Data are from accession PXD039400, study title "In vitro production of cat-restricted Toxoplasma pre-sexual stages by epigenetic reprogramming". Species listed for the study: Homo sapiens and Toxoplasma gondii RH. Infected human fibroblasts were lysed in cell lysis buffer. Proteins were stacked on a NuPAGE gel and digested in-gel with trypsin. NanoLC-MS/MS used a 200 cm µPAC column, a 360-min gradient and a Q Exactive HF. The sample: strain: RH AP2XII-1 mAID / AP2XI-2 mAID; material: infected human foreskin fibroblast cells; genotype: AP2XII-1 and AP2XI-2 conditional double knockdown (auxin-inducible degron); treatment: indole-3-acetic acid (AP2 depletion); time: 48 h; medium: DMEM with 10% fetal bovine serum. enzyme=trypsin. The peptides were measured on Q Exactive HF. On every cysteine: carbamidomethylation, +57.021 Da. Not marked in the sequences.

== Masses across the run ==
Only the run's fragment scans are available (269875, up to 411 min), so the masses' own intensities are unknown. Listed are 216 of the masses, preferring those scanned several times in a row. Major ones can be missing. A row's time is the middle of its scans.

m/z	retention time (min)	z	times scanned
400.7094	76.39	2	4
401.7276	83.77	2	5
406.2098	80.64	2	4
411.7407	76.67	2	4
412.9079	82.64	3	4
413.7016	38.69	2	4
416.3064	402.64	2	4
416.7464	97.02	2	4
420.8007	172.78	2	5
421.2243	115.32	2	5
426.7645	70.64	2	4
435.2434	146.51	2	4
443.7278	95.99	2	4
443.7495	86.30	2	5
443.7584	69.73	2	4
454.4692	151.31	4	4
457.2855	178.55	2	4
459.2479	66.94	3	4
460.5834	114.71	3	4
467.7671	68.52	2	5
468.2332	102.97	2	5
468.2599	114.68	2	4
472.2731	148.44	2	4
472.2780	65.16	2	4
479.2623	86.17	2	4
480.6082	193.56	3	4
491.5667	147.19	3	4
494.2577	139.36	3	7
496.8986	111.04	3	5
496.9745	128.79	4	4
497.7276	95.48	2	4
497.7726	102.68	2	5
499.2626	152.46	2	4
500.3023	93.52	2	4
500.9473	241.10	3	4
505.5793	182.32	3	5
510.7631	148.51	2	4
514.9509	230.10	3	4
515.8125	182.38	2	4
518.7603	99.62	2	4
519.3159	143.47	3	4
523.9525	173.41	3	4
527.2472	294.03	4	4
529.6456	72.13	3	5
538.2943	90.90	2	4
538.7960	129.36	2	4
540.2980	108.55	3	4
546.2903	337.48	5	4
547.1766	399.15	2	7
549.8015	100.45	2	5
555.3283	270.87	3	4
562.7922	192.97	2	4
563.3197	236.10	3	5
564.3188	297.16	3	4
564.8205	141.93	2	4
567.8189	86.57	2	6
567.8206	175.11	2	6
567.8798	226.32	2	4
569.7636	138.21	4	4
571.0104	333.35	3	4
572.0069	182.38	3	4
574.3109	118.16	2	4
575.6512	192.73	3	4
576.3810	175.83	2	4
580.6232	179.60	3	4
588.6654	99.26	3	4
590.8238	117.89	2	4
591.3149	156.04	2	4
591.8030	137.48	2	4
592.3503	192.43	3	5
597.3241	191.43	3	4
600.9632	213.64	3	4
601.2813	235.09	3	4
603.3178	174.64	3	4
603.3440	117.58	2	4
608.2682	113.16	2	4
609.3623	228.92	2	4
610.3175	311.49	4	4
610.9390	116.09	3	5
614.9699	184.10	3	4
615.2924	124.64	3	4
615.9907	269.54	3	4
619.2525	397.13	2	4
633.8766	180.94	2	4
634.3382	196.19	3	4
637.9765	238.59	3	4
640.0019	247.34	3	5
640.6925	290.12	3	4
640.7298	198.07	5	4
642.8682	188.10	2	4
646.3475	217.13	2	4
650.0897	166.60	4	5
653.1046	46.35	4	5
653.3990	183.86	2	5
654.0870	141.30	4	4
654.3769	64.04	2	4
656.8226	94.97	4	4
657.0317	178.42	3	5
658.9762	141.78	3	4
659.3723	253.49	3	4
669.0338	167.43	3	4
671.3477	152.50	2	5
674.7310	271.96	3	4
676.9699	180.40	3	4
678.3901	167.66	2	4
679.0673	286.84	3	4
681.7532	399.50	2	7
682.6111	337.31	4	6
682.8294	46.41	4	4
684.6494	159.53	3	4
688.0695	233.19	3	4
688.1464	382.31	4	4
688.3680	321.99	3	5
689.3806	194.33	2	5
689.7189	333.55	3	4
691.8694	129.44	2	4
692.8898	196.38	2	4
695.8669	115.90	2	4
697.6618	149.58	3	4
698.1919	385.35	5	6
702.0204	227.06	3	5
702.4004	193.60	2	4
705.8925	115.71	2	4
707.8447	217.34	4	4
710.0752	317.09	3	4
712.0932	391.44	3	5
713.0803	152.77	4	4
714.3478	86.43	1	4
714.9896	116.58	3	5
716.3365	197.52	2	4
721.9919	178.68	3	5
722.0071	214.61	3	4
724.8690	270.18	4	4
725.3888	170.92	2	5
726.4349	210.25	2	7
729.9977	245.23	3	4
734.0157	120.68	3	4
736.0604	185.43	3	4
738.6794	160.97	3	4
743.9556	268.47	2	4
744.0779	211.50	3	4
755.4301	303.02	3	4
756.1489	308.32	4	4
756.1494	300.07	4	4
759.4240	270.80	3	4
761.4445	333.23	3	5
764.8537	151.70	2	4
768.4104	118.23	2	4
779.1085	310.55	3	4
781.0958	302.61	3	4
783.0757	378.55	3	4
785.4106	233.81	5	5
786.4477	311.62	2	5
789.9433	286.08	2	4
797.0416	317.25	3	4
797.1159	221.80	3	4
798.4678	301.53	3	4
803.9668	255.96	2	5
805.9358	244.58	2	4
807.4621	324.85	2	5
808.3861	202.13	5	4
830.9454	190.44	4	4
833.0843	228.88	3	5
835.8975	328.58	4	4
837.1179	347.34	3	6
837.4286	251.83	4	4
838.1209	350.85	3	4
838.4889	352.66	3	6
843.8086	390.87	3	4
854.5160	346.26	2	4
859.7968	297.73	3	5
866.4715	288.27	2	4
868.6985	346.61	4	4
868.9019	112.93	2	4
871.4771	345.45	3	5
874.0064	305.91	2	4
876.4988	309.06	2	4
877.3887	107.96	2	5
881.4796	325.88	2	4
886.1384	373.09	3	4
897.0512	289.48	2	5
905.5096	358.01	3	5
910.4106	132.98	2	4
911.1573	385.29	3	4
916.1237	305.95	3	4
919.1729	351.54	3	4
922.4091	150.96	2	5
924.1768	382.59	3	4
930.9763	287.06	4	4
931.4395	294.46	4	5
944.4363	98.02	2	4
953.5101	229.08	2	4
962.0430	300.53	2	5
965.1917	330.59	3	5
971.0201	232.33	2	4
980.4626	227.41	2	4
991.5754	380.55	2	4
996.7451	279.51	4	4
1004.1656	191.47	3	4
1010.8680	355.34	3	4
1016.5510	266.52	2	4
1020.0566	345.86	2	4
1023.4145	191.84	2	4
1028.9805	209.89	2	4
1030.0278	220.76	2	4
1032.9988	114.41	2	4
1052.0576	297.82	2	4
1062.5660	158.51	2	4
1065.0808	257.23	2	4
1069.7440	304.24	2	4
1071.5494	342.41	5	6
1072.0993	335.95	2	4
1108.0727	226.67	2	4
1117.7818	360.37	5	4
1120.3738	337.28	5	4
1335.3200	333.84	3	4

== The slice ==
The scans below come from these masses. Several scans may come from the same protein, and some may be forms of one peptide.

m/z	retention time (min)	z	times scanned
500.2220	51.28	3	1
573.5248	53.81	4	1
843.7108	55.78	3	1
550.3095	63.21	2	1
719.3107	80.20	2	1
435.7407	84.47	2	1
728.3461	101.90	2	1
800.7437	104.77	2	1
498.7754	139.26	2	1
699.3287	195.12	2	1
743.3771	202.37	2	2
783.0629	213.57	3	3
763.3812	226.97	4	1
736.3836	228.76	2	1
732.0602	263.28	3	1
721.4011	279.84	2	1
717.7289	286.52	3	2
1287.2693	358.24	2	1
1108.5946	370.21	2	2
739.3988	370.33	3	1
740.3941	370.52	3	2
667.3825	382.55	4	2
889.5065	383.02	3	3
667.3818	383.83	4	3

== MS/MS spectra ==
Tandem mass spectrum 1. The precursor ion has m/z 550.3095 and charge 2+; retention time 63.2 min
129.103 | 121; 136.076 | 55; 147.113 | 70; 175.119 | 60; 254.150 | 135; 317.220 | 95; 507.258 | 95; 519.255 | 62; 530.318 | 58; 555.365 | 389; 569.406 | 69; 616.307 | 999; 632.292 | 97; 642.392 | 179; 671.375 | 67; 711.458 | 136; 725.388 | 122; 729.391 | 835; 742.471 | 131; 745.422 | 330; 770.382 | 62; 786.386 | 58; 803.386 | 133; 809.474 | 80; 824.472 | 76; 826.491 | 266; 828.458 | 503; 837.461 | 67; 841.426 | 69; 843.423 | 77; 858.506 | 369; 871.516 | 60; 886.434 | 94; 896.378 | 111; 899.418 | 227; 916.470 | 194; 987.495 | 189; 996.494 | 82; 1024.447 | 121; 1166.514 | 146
Interpretation: GTLVLPSEGAR
Confidence in the match: firm
From: Putative vacuolar proton translocating ATPase subunit (BN1205_084120, A0A125YIQ1, Toxoplasma gondii)
Assigned peaks:
- y1, 175.119
- y5, 519.255
- y6, 616.307
- y7, 729.391
- y8, 828.458
- b3-H2O, 254.150

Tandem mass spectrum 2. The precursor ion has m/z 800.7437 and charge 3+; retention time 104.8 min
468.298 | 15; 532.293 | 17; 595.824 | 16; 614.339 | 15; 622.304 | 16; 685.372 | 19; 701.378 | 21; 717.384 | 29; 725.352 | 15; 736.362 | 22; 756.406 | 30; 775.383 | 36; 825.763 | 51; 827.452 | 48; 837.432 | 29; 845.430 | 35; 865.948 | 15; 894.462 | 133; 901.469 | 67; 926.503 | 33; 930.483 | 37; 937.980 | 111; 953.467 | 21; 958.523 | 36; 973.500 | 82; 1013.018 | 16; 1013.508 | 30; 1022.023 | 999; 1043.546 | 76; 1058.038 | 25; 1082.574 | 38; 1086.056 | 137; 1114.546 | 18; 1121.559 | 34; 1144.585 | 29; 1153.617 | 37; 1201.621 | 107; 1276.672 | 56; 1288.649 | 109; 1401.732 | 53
Interpretation: ASAGAPASPLEEERESLVVASSSR
Confidence in the match: good
From: Putative vacuolar proton translocating ATPase subunit (BN1205_084120, A0A125YIQ1, Toxoplasma gondii)
Assigned peaks:
- y11^2, 595.824
- y16^2, 894.462
- y17^2, 937.980
- y18^2, 973.500
- y19^2, 1022.023
- y21^2, 1086.056
- y22^2, 1121.559
- y15-NH3^2, 837.432
- y19-H2O^2, 1013.018
- y19-NH3^2, 1013.508

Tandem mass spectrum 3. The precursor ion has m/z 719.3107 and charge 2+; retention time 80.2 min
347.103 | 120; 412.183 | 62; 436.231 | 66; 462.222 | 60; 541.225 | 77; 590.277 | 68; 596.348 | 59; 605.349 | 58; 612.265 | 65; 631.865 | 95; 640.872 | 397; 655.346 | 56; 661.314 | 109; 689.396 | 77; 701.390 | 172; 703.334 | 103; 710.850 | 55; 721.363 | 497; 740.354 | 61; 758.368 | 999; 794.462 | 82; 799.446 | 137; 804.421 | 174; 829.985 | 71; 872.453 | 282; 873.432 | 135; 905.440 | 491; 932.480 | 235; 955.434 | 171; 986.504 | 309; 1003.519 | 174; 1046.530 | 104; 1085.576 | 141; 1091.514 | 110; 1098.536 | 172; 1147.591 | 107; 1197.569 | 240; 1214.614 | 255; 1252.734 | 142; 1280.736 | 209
Interpretation: ADCWFPAQDEAK
Confidence in the match: firm
From: Putative vacuolar proton translocating ATPase subunit (BN1205_084120, A0A125YIQ1, Toxoplasma gondii)
Assigned peaks:
- y4, 462.222
- y5, 590.277
- y6, 661.314
- y7, 758.368
- y8, 905.440
- y9, 1091.514
- b3, 347.103
- y7-H2O, 740.354
- internal PAQD, 412.183
- internal PAQDE, 541.225
- internal PAQDEA, 612.265
Likely co-fragmented peptide: KSEALVRPAAVSAPPLASQAGASGVSTTPR/4 at m/z 719.90, with y8 804.421, y10 932.480, y11 1003.519, b13 1280.736

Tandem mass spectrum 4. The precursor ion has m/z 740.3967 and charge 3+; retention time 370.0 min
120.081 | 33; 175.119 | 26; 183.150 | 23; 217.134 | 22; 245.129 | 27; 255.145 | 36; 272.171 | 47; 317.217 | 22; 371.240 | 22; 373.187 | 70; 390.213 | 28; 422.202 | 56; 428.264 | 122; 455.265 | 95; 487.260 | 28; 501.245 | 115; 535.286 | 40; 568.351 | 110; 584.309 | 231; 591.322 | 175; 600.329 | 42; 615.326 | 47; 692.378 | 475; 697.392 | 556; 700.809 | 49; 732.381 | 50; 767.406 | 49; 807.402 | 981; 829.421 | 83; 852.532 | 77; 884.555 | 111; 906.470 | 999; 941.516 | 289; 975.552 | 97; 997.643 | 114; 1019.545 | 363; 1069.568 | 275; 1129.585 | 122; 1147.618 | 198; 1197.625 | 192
Interpretation: LPPFLEPFQQLVDTYGVPR selected as M+3
Confidence in the match: firm
From: Putative vacuolar proton translocating ATPase subunit (BN1205_084120, A0A125YIQ1, Toxoplasma gondii)
Assigned peaks:
- y1, 175.119
- y2, 272.171
- y3, 371.240
- y4, 428.264
- y5, 591.322
- y6, 692.378
- y7, 807.402
- y8, 906.470
- y9, 1019.545
- y10, 1147.618
- b4, 455.265
- b5, 568.351
- b6, 697.392
- b8, 941.516
- b9, 1069.568
- b10, 1197.625
- y2-NH3, 255.145
- y10-H2O, 1129.585
- a2, 183.150
- internal PF-CO, 217.134
- internal PF, 245.129
- internal PFQ, 373.187
- internal PFQQ, 501.245
- internal PPFLE, 584.309
- immonium F, 120.081

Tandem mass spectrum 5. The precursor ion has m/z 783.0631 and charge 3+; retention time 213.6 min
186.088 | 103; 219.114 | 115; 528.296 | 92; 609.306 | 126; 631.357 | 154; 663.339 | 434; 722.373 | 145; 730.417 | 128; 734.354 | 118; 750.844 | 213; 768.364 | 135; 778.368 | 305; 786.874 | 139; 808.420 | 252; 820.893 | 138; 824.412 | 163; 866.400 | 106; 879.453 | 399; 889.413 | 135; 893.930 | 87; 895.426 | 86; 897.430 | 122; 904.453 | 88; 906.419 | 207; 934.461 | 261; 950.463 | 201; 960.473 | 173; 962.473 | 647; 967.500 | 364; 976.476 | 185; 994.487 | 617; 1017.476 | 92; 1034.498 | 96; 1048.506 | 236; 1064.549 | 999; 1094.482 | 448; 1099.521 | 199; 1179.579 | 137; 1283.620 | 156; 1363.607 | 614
Interpretation: FAAPPKLEQDADPSASIMSLMK
Confidence in the match: good
From: Calcyclin binding protein, putative (BN1205_107240, B9PZD2, Toxoplasma gondii)
Assigned peaks:
- y5, 609.306
- y9, 967.500
- y10, 1064.549
- y11, 1179.579
- b2, 219.114
- b12, 1283.620
- b14^2, 734.354
- y9-NH3, 950.463

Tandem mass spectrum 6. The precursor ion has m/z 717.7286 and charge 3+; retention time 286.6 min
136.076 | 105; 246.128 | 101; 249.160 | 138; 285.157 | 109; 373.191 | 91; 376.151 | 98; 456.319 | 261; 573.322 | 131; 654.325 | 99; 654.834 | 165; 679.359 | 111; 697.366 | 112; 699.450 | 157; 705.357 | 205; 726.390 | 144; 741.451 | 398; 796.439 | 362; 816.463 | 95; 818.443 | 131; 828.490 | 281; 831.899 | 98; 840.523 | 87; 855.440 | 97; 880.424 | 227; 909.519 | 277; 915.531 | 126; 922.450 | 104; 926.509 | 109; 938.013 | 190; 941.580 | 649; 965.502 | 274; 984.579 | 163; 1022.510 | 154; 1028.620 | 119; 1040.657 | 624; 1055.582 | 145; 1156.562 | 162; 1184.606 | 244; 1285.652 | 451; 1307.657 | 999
Interpretation: YLEYLEDGKVLEALQVLR
Confidence in the match: good
From: WD repeat-containing protein 26 (WDR26, Q9H7D7, Homo sapiens)
Assigned peaks:
- y6, 699.450
- y7, 828.490
- y8, 941.580
- y9, 1040.657
- y16^2, 938.013
- a2, 249.160
- immonium Y, 136.076

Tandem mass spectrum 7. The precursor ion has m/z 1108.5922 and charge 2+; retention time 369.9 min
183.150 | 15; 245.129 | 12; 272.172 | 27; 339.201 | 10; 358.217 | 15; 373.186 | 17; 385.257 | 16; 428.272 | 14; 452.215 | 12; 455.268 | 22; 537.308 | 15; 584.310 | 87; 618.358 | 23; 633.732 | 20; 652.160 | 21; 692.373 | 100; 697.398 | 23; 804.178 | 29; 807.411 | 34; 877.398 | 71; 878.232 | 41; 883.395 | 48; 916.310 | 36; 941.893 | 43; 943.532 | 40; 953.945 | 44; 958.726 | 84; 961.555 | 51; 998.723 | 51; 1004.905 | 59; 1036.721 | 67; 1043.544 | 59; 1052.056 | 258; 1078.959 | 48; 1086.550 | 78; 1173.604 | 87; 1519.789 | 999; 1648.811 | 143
Interpretation: LPPFLEPFQQLVDTYGVPR
Confidence in the match: good
From: Putative vacuolar proton translocating ATPase subunit (BN1205_084120, A0A125YIQ1, Toxoplasma gondii)
Assigned peaks:
- y2, 272.172
- y6, 692.373
- y7, 807.411
- y13, 1519.789
- y14, 1648.811
- y18^2, 1052.056
- b4, 455.268
- b6, 697.398
- y18-NH3^2, 1043.544
- a2, 183.150
- internal PF, 245.129
- internal PFQ, 373.186
- internal PPFLE, 584.310

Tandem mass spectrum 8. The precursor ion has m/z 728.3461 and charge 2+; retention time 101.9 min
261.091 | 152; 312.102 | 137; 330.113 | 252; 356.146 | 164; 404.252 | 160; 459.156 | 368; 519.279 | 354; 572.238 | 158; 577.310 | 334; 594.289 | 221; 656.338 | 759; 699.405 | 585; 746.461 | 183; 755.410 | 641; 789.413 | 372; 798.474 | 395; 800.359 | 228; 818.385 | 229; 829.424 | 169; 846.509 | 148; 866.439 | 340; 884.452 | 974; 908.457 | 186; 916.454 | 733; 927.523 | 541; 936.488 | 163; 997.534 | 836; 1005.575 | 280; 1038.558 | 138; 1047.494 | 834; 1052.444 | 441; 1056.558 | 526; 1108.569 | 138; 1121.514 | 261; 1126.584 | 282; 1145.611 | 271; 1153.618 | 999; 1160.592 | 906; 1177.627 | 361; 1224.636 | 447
Interpretation: [Gln->pyro-Glu]-QSMELEVHDLSGK
Confidence in the match: firm
From: Calcyclin binding protein, putative (BN1205_107240, B9PZD2, Toxoplasma gondii)
Assigned peaks:
- y4, 404.252
- y5, 519.279
- y6, 656.338
- y7, 755.410
- y8, 884.452
- y9, 997.534
- y10, 1126.584
- b3, 330.113
- b4, 459.156
- b5, 572.238
- b7, 800.359
- b9, 1052.444
- y8-H2O, 866.439
- y10-H2O, 1108.569
- b3-H2O, 312.102

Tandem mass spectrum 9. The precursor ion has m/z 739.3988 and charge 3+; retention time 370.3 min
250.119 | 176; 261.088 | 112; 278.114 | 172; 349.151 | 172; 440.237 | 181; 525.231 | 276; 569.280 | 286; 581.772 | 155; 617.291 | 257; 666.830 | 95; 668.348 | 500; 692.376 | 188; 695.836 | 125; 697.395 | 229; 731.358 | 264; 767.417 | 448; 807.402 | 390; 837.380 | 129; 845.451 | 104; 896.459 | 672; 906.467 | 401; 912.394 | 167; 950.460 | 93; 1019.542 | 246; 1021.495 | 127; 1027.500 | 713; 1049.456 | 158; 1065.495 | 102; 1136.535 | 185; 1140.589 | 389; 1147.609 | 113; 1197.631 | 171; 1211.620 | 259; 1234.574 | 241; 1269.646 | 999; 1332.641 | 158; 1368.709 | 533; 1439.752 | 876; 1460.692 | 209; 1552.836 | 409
The same neutral mass as scan 7, in a different charge state and at about the same time. Shared peaks include that scan's b6, y6 and y7.
Interpretation: LPPFLEPFQQLVDTYGVPR
Confidence in the match: good
From: Putative vacuolar proton translocating ATPase subunit (BN1205_084120, A0A125YIQ1, Toxoplasma gondii)
Assigned peaks:
- y6, 692.376
- y7, 807.402
- y8, 906.467
- y9, 1019.542
- y10, 1147.609
- b6, 697.395
- b10, 1197.631
Likely co-fragmented peptide: NYAPDLDEDGAVHLAVGALMEVVEAGHR/4 at m/z 737.86, with b2 278.114, b3 349.151, y4 440.237, y5 569.280, y6 668.348, y7 767.417, y8 896.459, y9 1027.500, y10 1140.589, y11 1211.620

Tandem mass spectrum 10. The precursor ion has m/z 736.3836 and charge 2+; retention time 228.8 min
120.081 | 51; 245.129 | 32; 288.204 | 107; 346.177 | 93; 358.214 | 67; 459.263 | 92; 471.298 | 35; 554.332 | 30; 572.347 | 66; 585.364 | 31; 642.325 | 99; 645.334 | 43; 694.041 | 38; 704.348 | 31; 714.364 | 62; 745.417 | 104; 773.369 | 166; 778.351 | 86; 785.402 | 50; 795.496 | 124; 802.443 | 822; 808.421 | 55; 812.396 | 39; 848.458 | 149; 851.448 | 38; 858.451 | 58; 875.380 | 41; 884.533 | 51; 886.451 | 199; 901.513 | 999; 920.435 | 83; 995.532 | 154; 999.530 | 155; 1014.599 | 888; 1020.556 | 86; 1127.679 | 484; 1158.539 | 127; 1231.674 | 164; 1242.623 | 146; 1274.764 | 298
Interpretation: GAVNELLMFNSFK selected as M+2
Confidence in the match: good
From: Putative vacuolar proton translocating ATPase subunit (BN1205_084120, A0A125YIQ1, Toxoplasma gondii)
Assigned peaks:
- y5, 642.325
- y6, 773.369
- y7, 886.451
- y8, 999.530
- y10, 1242.623
- immonium F, 120.081

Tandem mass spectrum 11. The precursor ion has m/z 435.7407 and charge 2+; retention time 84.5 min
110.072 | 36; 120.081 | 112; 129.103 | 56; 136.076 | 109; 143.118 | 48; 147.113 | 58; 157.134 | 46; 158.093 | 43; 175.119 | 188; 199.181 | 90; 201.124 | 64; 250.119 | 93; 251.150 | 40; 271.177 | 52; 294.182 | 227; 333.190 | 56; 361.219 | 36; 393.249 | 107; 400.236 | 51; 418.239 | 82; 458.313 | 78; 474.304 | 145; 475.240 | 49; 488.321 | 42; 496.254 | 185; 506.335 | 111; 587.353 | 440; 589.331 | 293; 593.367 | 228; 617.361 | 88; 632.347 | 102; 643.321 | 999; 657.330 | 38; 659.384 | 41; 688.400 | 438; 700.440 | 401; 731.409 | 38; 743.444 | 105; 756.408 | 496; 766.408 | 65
Interpretation: NYSLVFK
Confidence in the match: firm
From: Calcyclin binding protein, putative (BN1205_107240, B9PZD2, Toxoplasma gondii)
Assigned peaks:
- y1, 147.113
- y2, 294.182
- y3, 393.249
- y4, 506.335
- y5, 593.367
- y1-H2O, 129.103
- y4-H2O, 488.321
- a2, 250.119
- immonium F, 120.081
- immonium Y, 136.076

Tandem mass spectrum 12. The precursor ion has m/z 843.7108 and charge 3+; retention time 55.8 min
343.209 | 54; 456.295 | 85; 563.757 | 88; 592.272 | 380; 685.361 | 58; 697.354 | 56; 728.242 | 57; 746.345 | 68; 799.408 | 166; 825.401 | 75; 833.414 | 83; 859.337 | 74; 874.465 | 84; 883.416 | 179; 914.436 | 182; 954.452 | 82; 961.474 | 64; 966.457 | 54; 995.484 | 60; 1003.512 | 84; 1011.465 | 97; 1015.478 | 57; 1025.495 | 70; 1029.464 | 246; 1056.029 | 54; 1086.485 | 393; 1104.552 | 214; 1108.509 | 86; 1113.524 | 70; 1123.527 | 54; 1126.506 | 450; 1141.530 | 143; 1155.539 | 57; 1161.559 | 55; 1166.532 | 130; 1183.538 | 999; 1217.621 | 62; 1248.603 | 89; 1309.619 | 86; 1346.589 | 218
Interpretation: GYPGLKGDEGEAGDPGDDNNDIAPR
Confidence in the match: good
From: Collagen alpha-1(VI) chain (COL6A1, P12109, Homo sapiens)
Assigned peaks:
- y3, 343.209
- y4, 456.295
- y6, 685.361
- y7, 799.408
- y8, 914.436
- y9, 1029.464
- y10, 1086.485
- y11, 1183.538
- y11^2, 592.272
- b14, 1346.589

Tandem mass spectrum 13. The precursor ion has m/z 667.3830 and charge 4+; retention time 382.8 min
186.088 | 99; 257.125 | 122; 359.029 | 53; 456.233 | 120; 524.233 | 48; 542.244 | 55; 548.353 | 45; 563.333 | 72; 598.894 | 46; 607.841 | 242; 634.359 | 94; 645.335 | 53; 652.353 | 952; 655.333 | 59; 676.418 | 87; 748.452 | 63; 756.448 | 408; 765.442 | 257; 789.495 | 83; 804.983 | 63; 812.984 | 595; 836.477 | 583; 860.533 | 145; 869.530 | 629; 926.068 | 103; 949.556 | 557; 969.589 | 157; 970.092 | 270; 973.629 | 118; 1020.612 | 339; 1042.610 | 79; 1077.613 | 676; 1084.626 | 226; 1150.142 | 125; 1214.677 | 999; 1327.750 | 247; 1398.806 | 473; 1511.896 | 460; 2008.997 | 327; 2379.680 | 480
Interpretation: NAAIEETSLLLLALHQLALPVHSGR
Confidence in the match: firm
From: Putative vacuolar proton translocating ATPase subunit (BN1205_084120, A0A125YIQ1, Toxoplasma gondii)
Assigned peaks:
- y4, 456.233
- y6, 652.353
- y7, 765.442
- y8, 836.477
- y9, 949.556
- y10, 1077.613
- y11, 1214.677
- y11^2, 607.841
- y12, 1327.750
- y13, 1398.806
- y14, 1511.896
- y14^2, 756.448
- y15^2, 812.984
- y16^2, 869.530
- y17^2, 926.068
- y18^2, 969.589
- y20^2, 1084.626
- b2, 186.088
- b3, 257.125
- y16-H2O^2, 860.533
- y18^2 iso1, 970.092

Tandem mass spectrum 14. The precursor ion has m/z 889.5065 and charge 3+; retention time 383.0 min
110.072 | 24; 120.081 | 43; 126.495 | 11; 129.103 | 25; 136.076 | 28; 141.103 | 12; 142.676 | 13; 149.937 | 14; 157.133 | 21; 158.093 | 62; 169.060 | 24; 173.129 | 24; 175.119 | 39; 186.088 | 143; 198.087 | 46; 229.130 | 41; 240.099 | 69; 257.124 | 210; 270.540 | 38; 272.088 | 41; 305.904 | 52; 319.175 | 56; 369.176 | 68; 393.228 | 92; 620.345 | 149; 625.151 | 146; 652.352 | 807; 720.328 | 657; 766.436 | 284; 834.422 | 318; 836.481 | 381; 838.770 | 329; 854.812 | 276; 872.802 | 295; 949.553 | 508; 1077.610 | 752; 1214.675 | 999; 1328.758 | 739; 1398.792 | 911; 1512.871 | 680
Same neutral mass as scan 13, at another charge and at about the same time. The peaks in common include scan 13's b2, b3, y6, y8, y9, y10, y11 and y13.
Interpretation: NAAIEETSLLLLALHQLALPVHSGR
Confidence in the match: good
From: Putative vacuolar proton translocating ATPase subunit (BN1205_084120, A0A125YIQ1, Toxoplasma gondii)
Assigned peaks:
- y1, 175.119
- y3, 319.175
- y6, 652.352
- y8, 836.481
- y9, 949.553
- y10, 1077.610
- y11, 1214.675
- y13, 1398.792
- b2, 186.088
- b3, 257.124
- b2-NH3, 169.060
- b3-NH3, 240.099
- a2, 158.093
- a3, 229.130
- immonium H, 110.072

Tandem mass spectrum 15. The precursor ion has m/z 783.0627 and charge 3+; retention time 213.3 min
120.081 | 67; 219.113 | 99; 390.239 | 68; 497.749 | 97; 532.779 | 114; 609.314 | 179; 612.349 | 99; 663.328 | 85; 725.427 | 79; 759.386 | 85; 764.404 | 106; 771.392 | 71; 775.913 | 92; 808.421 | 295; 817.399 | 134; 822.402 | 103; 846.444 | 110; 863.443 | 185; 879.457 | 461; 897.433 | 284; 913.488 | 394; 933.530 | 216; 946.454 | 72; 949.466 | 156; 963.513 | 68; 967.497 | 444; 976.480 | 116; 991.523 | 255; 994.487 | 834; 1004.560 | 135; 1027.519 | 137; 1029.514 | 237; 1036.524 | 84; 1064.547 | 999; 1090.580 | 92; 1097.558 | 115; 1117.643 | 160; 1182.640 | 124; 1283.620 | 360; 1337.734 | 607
The same precursor as scan 5 and at about the same time. The peaks in common include scan 5's b2, b12, y5, y9 and y10.
Interpretation: FAAPPKLEQDADPSASIMSLMK
Confidence in the match: good
From: Calcyclin binding protein, putative (BN1205_107240, B9PZD2, Toxoplasma gondii)
Assigned peaks:
- y5, 609.314
- y9, 967.497
- y10, 1064.547
- y10^2, 532.779
- y19^2, 1029.514
- b2, 219.113
- b6, 612.349
- b7, 725.427
- b10, 1097.558
- b12, 1283.620
- y8-NH3, 863.443
- y9-H2O, 949.466
- immonium F, 120.081

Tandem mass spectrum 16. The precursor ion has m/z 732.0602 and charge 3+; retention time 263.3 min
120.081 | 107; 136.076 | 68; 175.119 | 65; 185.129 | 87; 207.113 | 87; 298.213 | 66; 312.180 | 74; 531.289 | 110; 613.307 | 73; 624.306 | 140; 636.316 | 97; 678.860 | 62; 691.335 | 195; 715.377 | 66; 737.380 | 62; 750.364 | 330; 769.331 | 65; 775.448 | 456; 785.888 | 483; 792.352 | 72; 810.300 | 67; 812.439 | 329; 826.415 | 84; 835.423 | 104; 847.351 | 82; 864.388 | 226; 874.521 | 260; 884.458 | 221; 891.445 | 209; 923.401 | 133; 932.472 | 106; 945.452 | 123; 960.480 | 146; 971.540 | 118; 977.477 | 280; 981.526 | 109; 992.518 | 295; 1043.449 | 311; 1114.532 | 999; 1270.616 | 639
Interpretation: LALLNVATQGVHLW[Dioxidation]DLQDR
Confidence in the match: good
From: WD repeat-containing protein 26 (WDR26, Q9H7D7, Homo sapiens)
Assigned peaks:
- y1, 175.119
- y4, 531.289
- y6, 864.388
- y7, 977.477
- y8, 1114.532
- y10, 1270.616
- y12^2, 750.364
- y13^2, 785.888
- y14^2, 835.423
- b2, 185.129
- b3, 298.213
- y6-NH3, 847.351
- y11-NH3^2, 691.335
- y14-H2O^2, 826.415

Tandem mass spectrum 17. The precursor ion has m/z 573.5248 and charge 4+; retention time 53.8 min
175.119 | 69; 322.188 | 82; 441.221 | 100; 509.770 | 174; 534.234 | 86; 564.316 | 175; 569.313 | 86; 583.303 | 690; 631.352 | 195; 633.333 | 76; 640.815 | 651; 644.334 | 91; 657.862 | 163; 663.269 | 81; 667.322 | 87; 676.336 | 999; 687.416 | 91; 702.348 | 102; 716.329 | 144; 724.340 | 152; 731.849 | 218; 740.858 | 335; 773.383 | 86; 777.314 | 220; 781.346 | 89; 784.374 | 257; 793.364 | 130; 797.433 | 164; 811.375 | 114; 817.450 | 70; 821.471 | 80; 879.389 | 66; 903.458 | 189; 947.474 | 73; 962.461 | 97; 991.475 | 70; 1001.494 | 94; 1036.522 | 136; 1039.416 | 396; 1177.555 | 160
Interpretation: IAHLECSEADFSERDEVKR
Confidence in the match: firm
From: Calcyclin binding protein, putative (BN1205_107240, B9PZD2, Toxoplasma gondii)
Assigned peaks:
- y1, 175.119
- y8^2, 509.770
- y9^2, 583.303
- y10^2, 640.815
- y11^2, 676.336
- y12^2, 740.858
- y13^2, 784.374
- b3, 322.188
- b5, 564.316
- b6, 724.340
- b7, 811.375
- y12-H2O^2, 731.849
- b7-H2O, 793.364
Likely co-fragmented peptide: RFDDENFDLKHER/3 at m/z 574.27, with y3 441.221, b4 534.234, y4 569.313, b6 777.314, y6 797.433, b8 1039.416

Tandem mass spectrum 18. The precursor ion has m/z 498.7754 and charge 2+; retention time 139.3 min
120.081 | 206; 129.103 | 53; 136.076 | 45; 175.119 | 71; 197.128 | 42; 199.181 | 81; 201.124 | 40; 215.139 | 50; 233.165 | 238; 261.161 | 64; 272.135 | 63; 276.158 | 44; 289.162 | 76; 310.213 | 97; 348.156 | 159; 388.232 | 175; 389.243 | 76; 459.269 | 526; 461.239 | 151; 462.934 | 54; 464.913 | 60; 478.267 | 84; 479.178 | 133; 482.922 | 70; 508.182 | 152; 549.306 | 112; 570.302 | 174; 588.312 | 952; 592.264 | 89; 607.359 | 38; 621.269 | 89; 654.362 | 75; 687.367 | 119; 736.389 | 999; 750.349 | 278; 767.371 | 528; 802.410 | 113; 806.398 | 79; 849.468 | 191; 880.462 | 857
Interpretation: FLFAEIEK
Confidence in the match: good
From: Putative vacuolar proton translocating ATPase subunit (BN1205_084120, A0A125YIQ1, Toxoplasma gondii)
Assigned peaks:
- y2, 276.158
- y3, 389.243
- y6, 736.389
- y7, 849.468
- b2, 261.161
- y1-H2O, 129.103
- a2, 233.165
- internal FAE, 348.156
- internal LFAE, 461.239
- immonium F, 120.081

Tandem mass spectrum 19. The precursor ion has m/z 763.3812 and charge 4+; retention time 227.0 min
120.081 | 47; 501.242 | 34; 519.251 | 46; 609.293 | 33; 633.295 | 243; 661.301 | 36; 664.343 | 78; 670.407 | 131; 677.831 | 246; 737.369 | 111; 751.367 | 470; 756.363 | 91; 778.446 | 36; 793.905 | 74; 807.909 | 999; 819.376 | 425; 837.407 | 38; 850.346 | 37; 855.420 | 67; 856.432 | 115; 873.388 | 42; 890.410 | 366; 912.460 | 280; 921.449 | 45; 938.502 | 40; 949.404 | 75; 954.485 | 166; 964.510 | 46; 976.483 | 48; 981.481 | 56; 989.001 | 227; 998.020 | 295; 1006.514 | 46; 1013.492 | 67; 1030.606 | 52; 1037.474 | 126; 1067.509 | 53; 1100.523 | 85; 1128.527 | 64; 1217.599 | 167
Interpretation: LTNRPSTSTQMHFLPLTSFAWNQTDR selected as M+1
Confidence in the match: good
From: Calcyclin binding protein, putative (BN1205_107240, B9PZD2, Toxoplasma gondii)
Assigned peaks:
- y4, 519.251
- y5, 633.295
- y6, 819.376
- y7, 890.410
- y8, 1037.474
- b11, 1217.599
- b11^2, 609.293
- b12^2, 677.831
- b13^2, 751.367
- b13^3, 501.242
- b14^2, 807.909
- b15^2, 856.432
- y7-NH3, 873.388
- y11-NH3^2, 661.301
- b17-H2O^2, 954.485
- b18-H2O^2, 998.020
- immonium F, 120.081

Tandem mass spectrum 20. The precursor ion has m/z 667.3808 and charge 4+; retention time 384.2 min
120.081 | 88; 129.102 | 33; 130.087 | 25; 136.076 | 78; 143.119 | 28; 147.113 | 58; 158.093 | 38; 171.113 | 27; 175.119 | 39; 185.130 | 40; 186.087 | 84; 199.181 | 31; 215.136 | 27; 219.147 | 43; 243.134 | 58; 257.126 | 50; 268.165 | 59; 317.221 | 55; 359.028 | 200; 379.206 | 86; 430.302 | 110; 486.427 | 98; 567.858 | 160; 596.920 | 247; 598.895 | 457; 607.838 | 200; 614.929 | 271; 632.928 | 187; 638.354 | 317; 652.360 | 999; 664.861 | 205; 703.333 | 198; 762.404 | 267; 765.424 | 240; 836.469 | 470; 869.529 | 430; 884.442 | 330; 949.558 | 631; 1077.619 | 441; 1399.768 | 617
The same neutral mass as scan 14, at another charge. Shared peaks include that scan's b2, b3, y1, y6, y8, y9 and y10.
Interpretation: NAAIEETSLLLLALHQLALPVHSGR
Confidence in the match: good
From: Putative vacuolar proton translocating ATPase subunit (BN1205_084120, A0A125YIQ1, Toxoplasma gondii)
Assigned peaks:
- y1, 175.119
- y6, 652.360
- y7, 765.424
- y8, 836.469
- y9, 949.558
- y10, 1077.619
- y11^2, 607.838
- y16^2, 869.529
- b2, 186.087
- b3, 257.126
- a2, 158.093
- internal AI, 185.130
- internal IE, 243.134
- internal LHQ, 379.206

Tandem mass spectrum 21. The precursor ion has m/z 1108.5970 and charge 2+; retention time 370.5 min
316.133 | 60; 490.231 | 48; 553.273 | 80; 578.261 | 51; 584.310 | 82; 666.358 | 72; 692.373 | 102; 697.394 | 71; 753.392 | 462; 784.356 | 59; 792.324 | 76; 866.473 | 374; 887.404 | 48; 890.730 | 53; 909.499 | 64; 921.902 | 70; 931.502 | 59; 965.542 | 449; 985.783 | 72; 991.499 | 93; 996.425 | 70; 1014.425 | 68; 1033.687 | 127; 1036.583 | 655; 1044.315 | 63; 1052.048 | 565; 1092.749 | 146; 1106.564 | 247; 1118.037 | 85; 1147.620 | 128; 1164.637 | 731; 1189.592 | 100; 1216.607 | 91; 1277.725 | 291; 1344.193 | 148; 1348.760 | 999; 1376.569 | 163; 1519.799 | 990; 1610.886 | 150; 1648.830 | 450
The same neutral mass as scan 9, in a different charge state and at about the same time. The peaks in common include scan 9's b6, y6 and y10.
Interpretation: LPPFLEPFQQLVDTYGVPR
Confidence in the match: good
From: Putative vacuolar proton translocating ATPase subunit (BN1205_084120, A0A125YIQ1, Toxoplasma gondii)
Assigned peaks:
- y6, 692.373
- y10, 1147.620
- y13, 1519.799
- y14, 1648.830
- y18^2, 1052.048
- b6, 697.394
- internal PPFLE, 584.310

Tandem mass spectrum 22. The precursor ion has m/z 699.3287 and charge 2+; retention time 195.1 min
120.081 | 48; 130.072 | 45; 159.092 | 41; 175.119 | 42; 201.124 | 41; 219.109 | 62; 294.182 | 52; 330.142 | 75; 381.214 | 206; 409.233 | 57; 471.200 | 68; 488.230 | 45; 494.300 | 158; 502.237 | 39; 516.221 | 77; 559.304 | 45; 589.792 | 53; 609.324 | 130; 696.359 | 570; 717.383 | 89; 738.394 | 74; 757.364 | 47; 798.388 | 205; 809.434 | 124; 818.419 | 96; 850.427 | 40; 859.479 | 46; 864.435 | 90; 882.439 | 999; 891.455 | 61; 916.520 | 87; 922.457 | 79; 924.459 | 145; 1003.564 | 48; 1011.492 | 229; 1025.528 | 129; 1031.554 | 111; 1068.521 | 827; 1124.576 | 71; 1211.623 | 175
Interpretation: SGGQWWSDISFK
Confidence in the match: firm
From: Calcyclin binding protein, putative (BN1205_107240, B9PZD2, Toxoplasma gondii)
Assigned peaks:
- y2, 294.182
- y3, 381.214
- y4, 494.300
- y5, 609.324
- y6, 696.359
- y7, 882.439
- y8, 1068.521
- b4, 330.142
- b5, 516.221
- y7-H2O, 864.435
- y9-H2O^2, 589.792
- a5, 488.230
- internal IS, 201.124
- immonium F, 120.081
- immonium W, 159.092

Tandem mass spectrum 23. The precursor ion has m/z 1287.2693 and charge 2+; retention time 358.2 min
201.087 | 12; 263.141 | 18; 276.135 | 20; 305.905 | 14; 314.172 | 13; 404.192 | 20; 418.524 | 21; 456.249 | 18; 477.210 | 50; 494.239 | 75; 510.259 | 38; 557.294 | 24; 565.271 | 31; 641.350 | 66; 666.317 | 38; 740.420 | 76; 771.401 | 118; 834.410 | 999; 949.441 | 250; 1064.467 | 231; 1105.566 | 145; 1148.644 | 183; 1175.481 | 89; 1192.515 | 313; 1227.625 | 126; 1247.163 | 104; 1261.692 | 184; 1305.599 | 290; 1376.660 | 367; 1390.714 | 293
Interpretation: RLLKFLHIFGSLLPRPSFLYR
Confidence in the match: tentative
From: 5'-AMP-activated protein kinase subunit gamma-3 (PRKAG3, Q9UGI9, Homo sapiens), if the peptide is right
Assigned peaks:
- y9, 1148.644

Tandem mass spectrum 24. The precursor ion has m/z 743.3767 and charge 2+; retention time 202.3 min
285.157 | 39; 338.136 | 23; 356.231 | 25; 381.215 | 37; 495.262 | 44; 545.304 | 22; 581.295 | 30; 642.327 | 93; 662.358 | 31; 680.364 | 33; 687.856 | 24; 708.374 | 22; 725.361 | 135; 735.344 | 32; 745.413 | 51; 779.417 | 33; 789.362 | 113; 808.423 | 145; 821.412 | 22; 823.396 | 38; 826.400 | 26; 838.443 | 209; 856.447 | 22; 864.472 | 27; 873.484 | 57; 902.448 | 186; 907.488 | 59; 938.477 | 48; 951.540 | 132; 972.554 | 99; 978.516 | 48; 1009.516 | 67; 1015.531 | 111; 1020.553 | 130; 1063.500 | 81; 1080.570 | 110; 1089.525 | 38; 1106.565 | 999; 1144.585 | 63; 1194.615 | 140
Interpretation: GAVNELLM[Oxidation]FNSFK
Confidence in the match: firm
From: Putative vacuolar proton translocating ATPase subunit (BN1205_084120, A0A125YIQ1, Toxoplasma gondii)
Assigned peaks:
- y3, 381.215
- y4, 495.262
- y5, 642.327
- y6, 789.362
- y7, 902.448
- y8, 1015.531
- y9, 1144.585
- y6-CH4SO, 725.361
- y7-CH4SO, 838.443
- y8-CH4SO, 951.540
- y9-CH4SO, 1080.570
- y10-CH4SO, 1194.615
- b7-NH3, 680.364

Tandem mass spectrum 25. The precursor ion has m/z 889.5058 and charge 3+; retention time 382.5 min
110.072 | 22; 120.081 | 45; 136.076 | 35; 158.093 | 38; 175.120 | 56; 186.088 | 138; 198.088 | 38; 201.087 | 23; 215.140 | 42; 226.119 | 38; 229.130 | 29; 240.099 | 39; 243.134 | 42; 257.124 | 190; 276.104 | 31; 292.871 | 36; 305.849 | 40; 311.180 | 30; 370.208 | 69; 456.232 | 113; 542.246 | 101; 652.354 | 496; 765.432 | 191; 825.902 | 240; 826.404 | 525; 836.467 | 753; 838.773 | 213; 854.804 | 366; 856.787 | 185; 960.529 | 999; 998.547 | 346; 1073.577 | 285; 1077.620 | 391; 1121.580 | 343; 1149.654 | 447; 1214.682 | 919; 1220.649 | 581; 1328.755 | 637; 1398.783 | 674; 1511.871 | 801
The same neutral mass as scan 20, at another charge, but 2 min earlier. Recurring here: that scan's b2, b3, y1, y6, y7, y8 and y10.
Interpretation: NAAIEETSLLLLALHQLALPVHSGR
Confidence in the match: firm
From: Putative vacuolar proton translocating ATPase subunit (BN1205_084120, A0A125YIQ1, Toxoplasma gondii)
Assigned peaks:
- y1, 175.120
- y4, 456.232
- y6, 652.354
- y7, 765.432
- y8, 836.467
- y10, 1077.620
- y11, 1214.682
- y13, 1398.783
- y14, 1511.871
- b2, 186.088
- b3, 257.124
- b4, 370.208
- b3-NH3, 240.099
- a2, 158.093
- a3, 229.130
- internal IE-CO, 215.140
- internal IE, 243.134
- immonium H, 110.072

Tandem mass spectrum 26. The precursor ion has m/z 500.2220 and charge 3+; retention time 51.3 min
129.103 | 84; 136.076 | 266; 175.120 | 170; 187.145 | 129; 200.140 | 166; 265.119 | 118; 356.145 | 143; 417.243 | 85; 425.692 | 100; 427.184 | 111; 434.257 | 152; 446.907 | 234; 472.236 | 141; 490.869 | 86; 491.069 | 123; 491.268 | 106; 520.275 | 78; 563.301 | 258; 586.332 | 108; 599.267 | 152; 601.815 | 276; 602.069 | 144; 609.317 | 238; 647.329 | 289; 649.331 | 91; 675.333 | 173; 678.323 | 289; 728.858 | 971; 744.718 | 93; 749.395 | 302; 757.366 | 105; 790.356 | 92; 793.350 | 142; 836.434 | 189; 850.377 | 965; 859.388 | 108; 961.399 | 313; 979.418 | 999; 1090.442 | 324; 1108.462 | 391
Interpretation: NLYEEGDDEMKR
Confidence in the match: firm
From: Calcyclin binding protein, putative (BN1205_107240, B9PZD2, Toxoplasma gondii)
Assigned peaks:
- y1, 175.120
- y3, 434.257
- y4, 563.301
- y5, 678.323
- y6, 793.350
- y7, 850.377
- y7^2, 425.692
- y8, 979.418
- y9, 1108.462
- y8-H2O, 961.399
- y9-H2O, 1090.442
- a2, 200.140
- immonium Y, 136.076

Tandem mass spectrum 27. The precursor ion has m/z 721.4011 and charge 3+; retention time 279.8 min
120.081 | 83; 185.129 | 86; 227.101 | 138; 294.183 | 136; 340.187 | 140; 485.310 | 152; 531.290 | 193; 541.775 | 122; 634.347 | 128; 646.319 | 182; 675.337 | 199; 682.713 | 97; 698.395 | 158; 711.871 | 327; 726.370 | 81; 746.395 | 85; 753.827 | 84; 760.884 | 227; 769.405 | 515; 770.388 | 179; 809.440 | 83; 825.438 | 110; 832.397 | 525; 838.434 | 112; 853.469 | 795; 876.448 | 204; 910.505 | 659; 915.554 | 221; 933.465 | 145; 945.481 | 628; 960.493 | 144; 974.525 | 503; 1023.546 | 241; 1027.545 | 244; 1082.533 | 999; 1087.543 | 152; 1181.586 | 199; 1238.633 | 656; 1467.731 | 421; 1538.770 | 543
Compared with scan 16, the neutral mass is about 31.98 Da lighter. The peaks in common include scan 16's b2 and y4. Moved by the same mass: that scan's y6 to 832.397, y7 to 945.481, y8 to 1082.533, y10 to 1238.633.
Interpretation: LALLNVATQGVHLWDLQDR
Confidence in the match: firm
From: WD repeat-containing protein 26 (WDR26, Q9H7D7, Homo sapiens)
Assigned peaks:
- y4, 531.290
- y5, 646.319
- y6, 832.397
- y7, 945.481
- y8, 1082.533
- y8^2, 541.775
- y10, 1238.633
- y12, 1467.731
- y13, 1538.770
- y15^2, 876.448
- b2, 185.129
- y11-NH3^2, 675.337
- y13-H2O^2, 760.884

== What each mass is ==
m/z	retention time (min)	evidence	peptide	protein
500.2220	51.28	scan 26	NLYEEGDDEMKR	Calcyclin binding protein, putative (B9PZD2)
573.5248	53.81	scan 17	IAHLECSEADFSERDEVKR	Calcyclin binding protein, putative (B9PZD2)
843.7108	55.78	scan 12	GYPGLKGDEGEAGDPGDDNNDIAPR	COL6A1
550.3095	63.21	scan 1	GTLVLPSEGAR	Putative vacuolar proton translocating ATPase subunit (A0A125YIQ1)
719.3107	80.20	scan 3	ADCWFPAQDEAK	Putative vacuolar proton translocating ATPase subunit (A0A125YIQ1)
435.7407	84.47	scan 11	NYSLVFK	Calcyclin binding protein, putative (B9PZD2)
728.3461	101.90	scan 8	[Gln->pyro-Glu]-QSMELEVHDLSGK	Calcyclin binding protein, putative (B9PZD2)
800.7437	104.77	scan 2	ASAGAPASPLEEERESLVVASSSR	Putative vacuolar proton translocating ATPase subunit (A0A125YIQ1)
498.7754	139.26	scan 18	FLFAEIEK	Putative vacuolar proton translocating ATPase subunit (A0A125YIQ1)
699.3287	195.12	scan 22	SGGQWWSDISFK	Calcyclin binding protein, putative (B9PZD2)
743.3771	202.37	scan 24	GAVNELLM[Oxidation]FNSFK	Putative vacuolar proton translocating ATPase subunit (A0A125YIQ1)
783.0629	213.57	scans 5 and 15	FAAPPKLEQDADPSASIMSLMK	Calcyclin binding protein, putative (B9PZD2)
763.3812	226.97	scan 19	LTNRPSTSTQMHFLPLTSFAWNQTDR selected as M+1	Calcyclin binding protein, putative (B9PZD2)
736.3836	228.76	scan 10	GAVNELLMFNSFK selected as M+2	Putative vacuolar proton translocating ATPase subunit (A0A125YIQ1)
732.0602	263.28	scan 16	LALLNVATQGVHLW[Dioxidation]DLQDR	WDR26
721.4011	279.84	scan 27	LALLNVATQGVHLWDLQDR	WDR26
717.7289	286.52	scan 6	YLEYLEDGKVLEALQVLR	WDR26
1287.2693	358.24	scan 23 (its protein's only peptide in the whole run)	RLLKFLHIFGSLLPRPSFLYR (uncertain)	PRKAG3, if the peptide is right (rests on one peptide)
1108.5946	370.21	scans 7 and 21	LPPFLEPFQQLVDTYGVPR	Putative vacuolar proton translocating ATPase subunit (A0A125YIQ1)
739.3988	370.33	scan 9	LPPFLEPFQQLVDTYGVPR	Putative vacuolar proton translocating ATPase subunit (A0A125YIQ1)
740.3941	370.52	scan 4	LPPFLEPFQQLVDTYGVPR selected as M+3	Putative vacuolar proton translocating ATPase subunit (A0A125YIQ1)
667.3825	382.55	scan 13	NAAIEETSLLLLALHQLALPVHSGR	Putative vacuolar proton translocating ATPase subunit (A0A125YIQ1)
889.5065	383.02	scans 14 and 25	NAAIEETSLLLLALHQLALPVHSGR	Putative vacuolar proton translocating ATPase subunit (A0A125YIQ1)
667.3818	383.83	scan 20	NAAIEETSLLLLALHQLALPVHSGR	Putative vacuolar proton translocating ATPase subunit (A0A125YIQ1)

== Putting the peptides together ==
- Scans 1, 2, 3, 4, 7, 9, 10, 13, 14, 18, 20, 21, 24 and 25: 7 peptides of Putative vacuolar proton translocating ATPase subunit (BN1205_084120, A0A125YIQ1, Toxoplasma gondii). These scans cover residues 12-22, 64-71, 206-230, 477-488, 523-541, 688-700 and 851-874 of its 1066 residues.
- Scans 5, 8, 11, 15, 17, 19, 22 and 26: 7 peptides of Calcyclin binding protein, putative (BN1205_107240, B9PZD2, Toxoplasma gondii). These scans cover residues 48-66, 91-116, 142-161, 188-199 and 203-236 of its 262 residues.
- Scans 6, 16 and 27: 2 peptides of WD repeat-containing protein 26 (WDR26, Q9H7D7, Homo sapiens). These scans cover residues 220-237 and 540-558 of its 661 residues.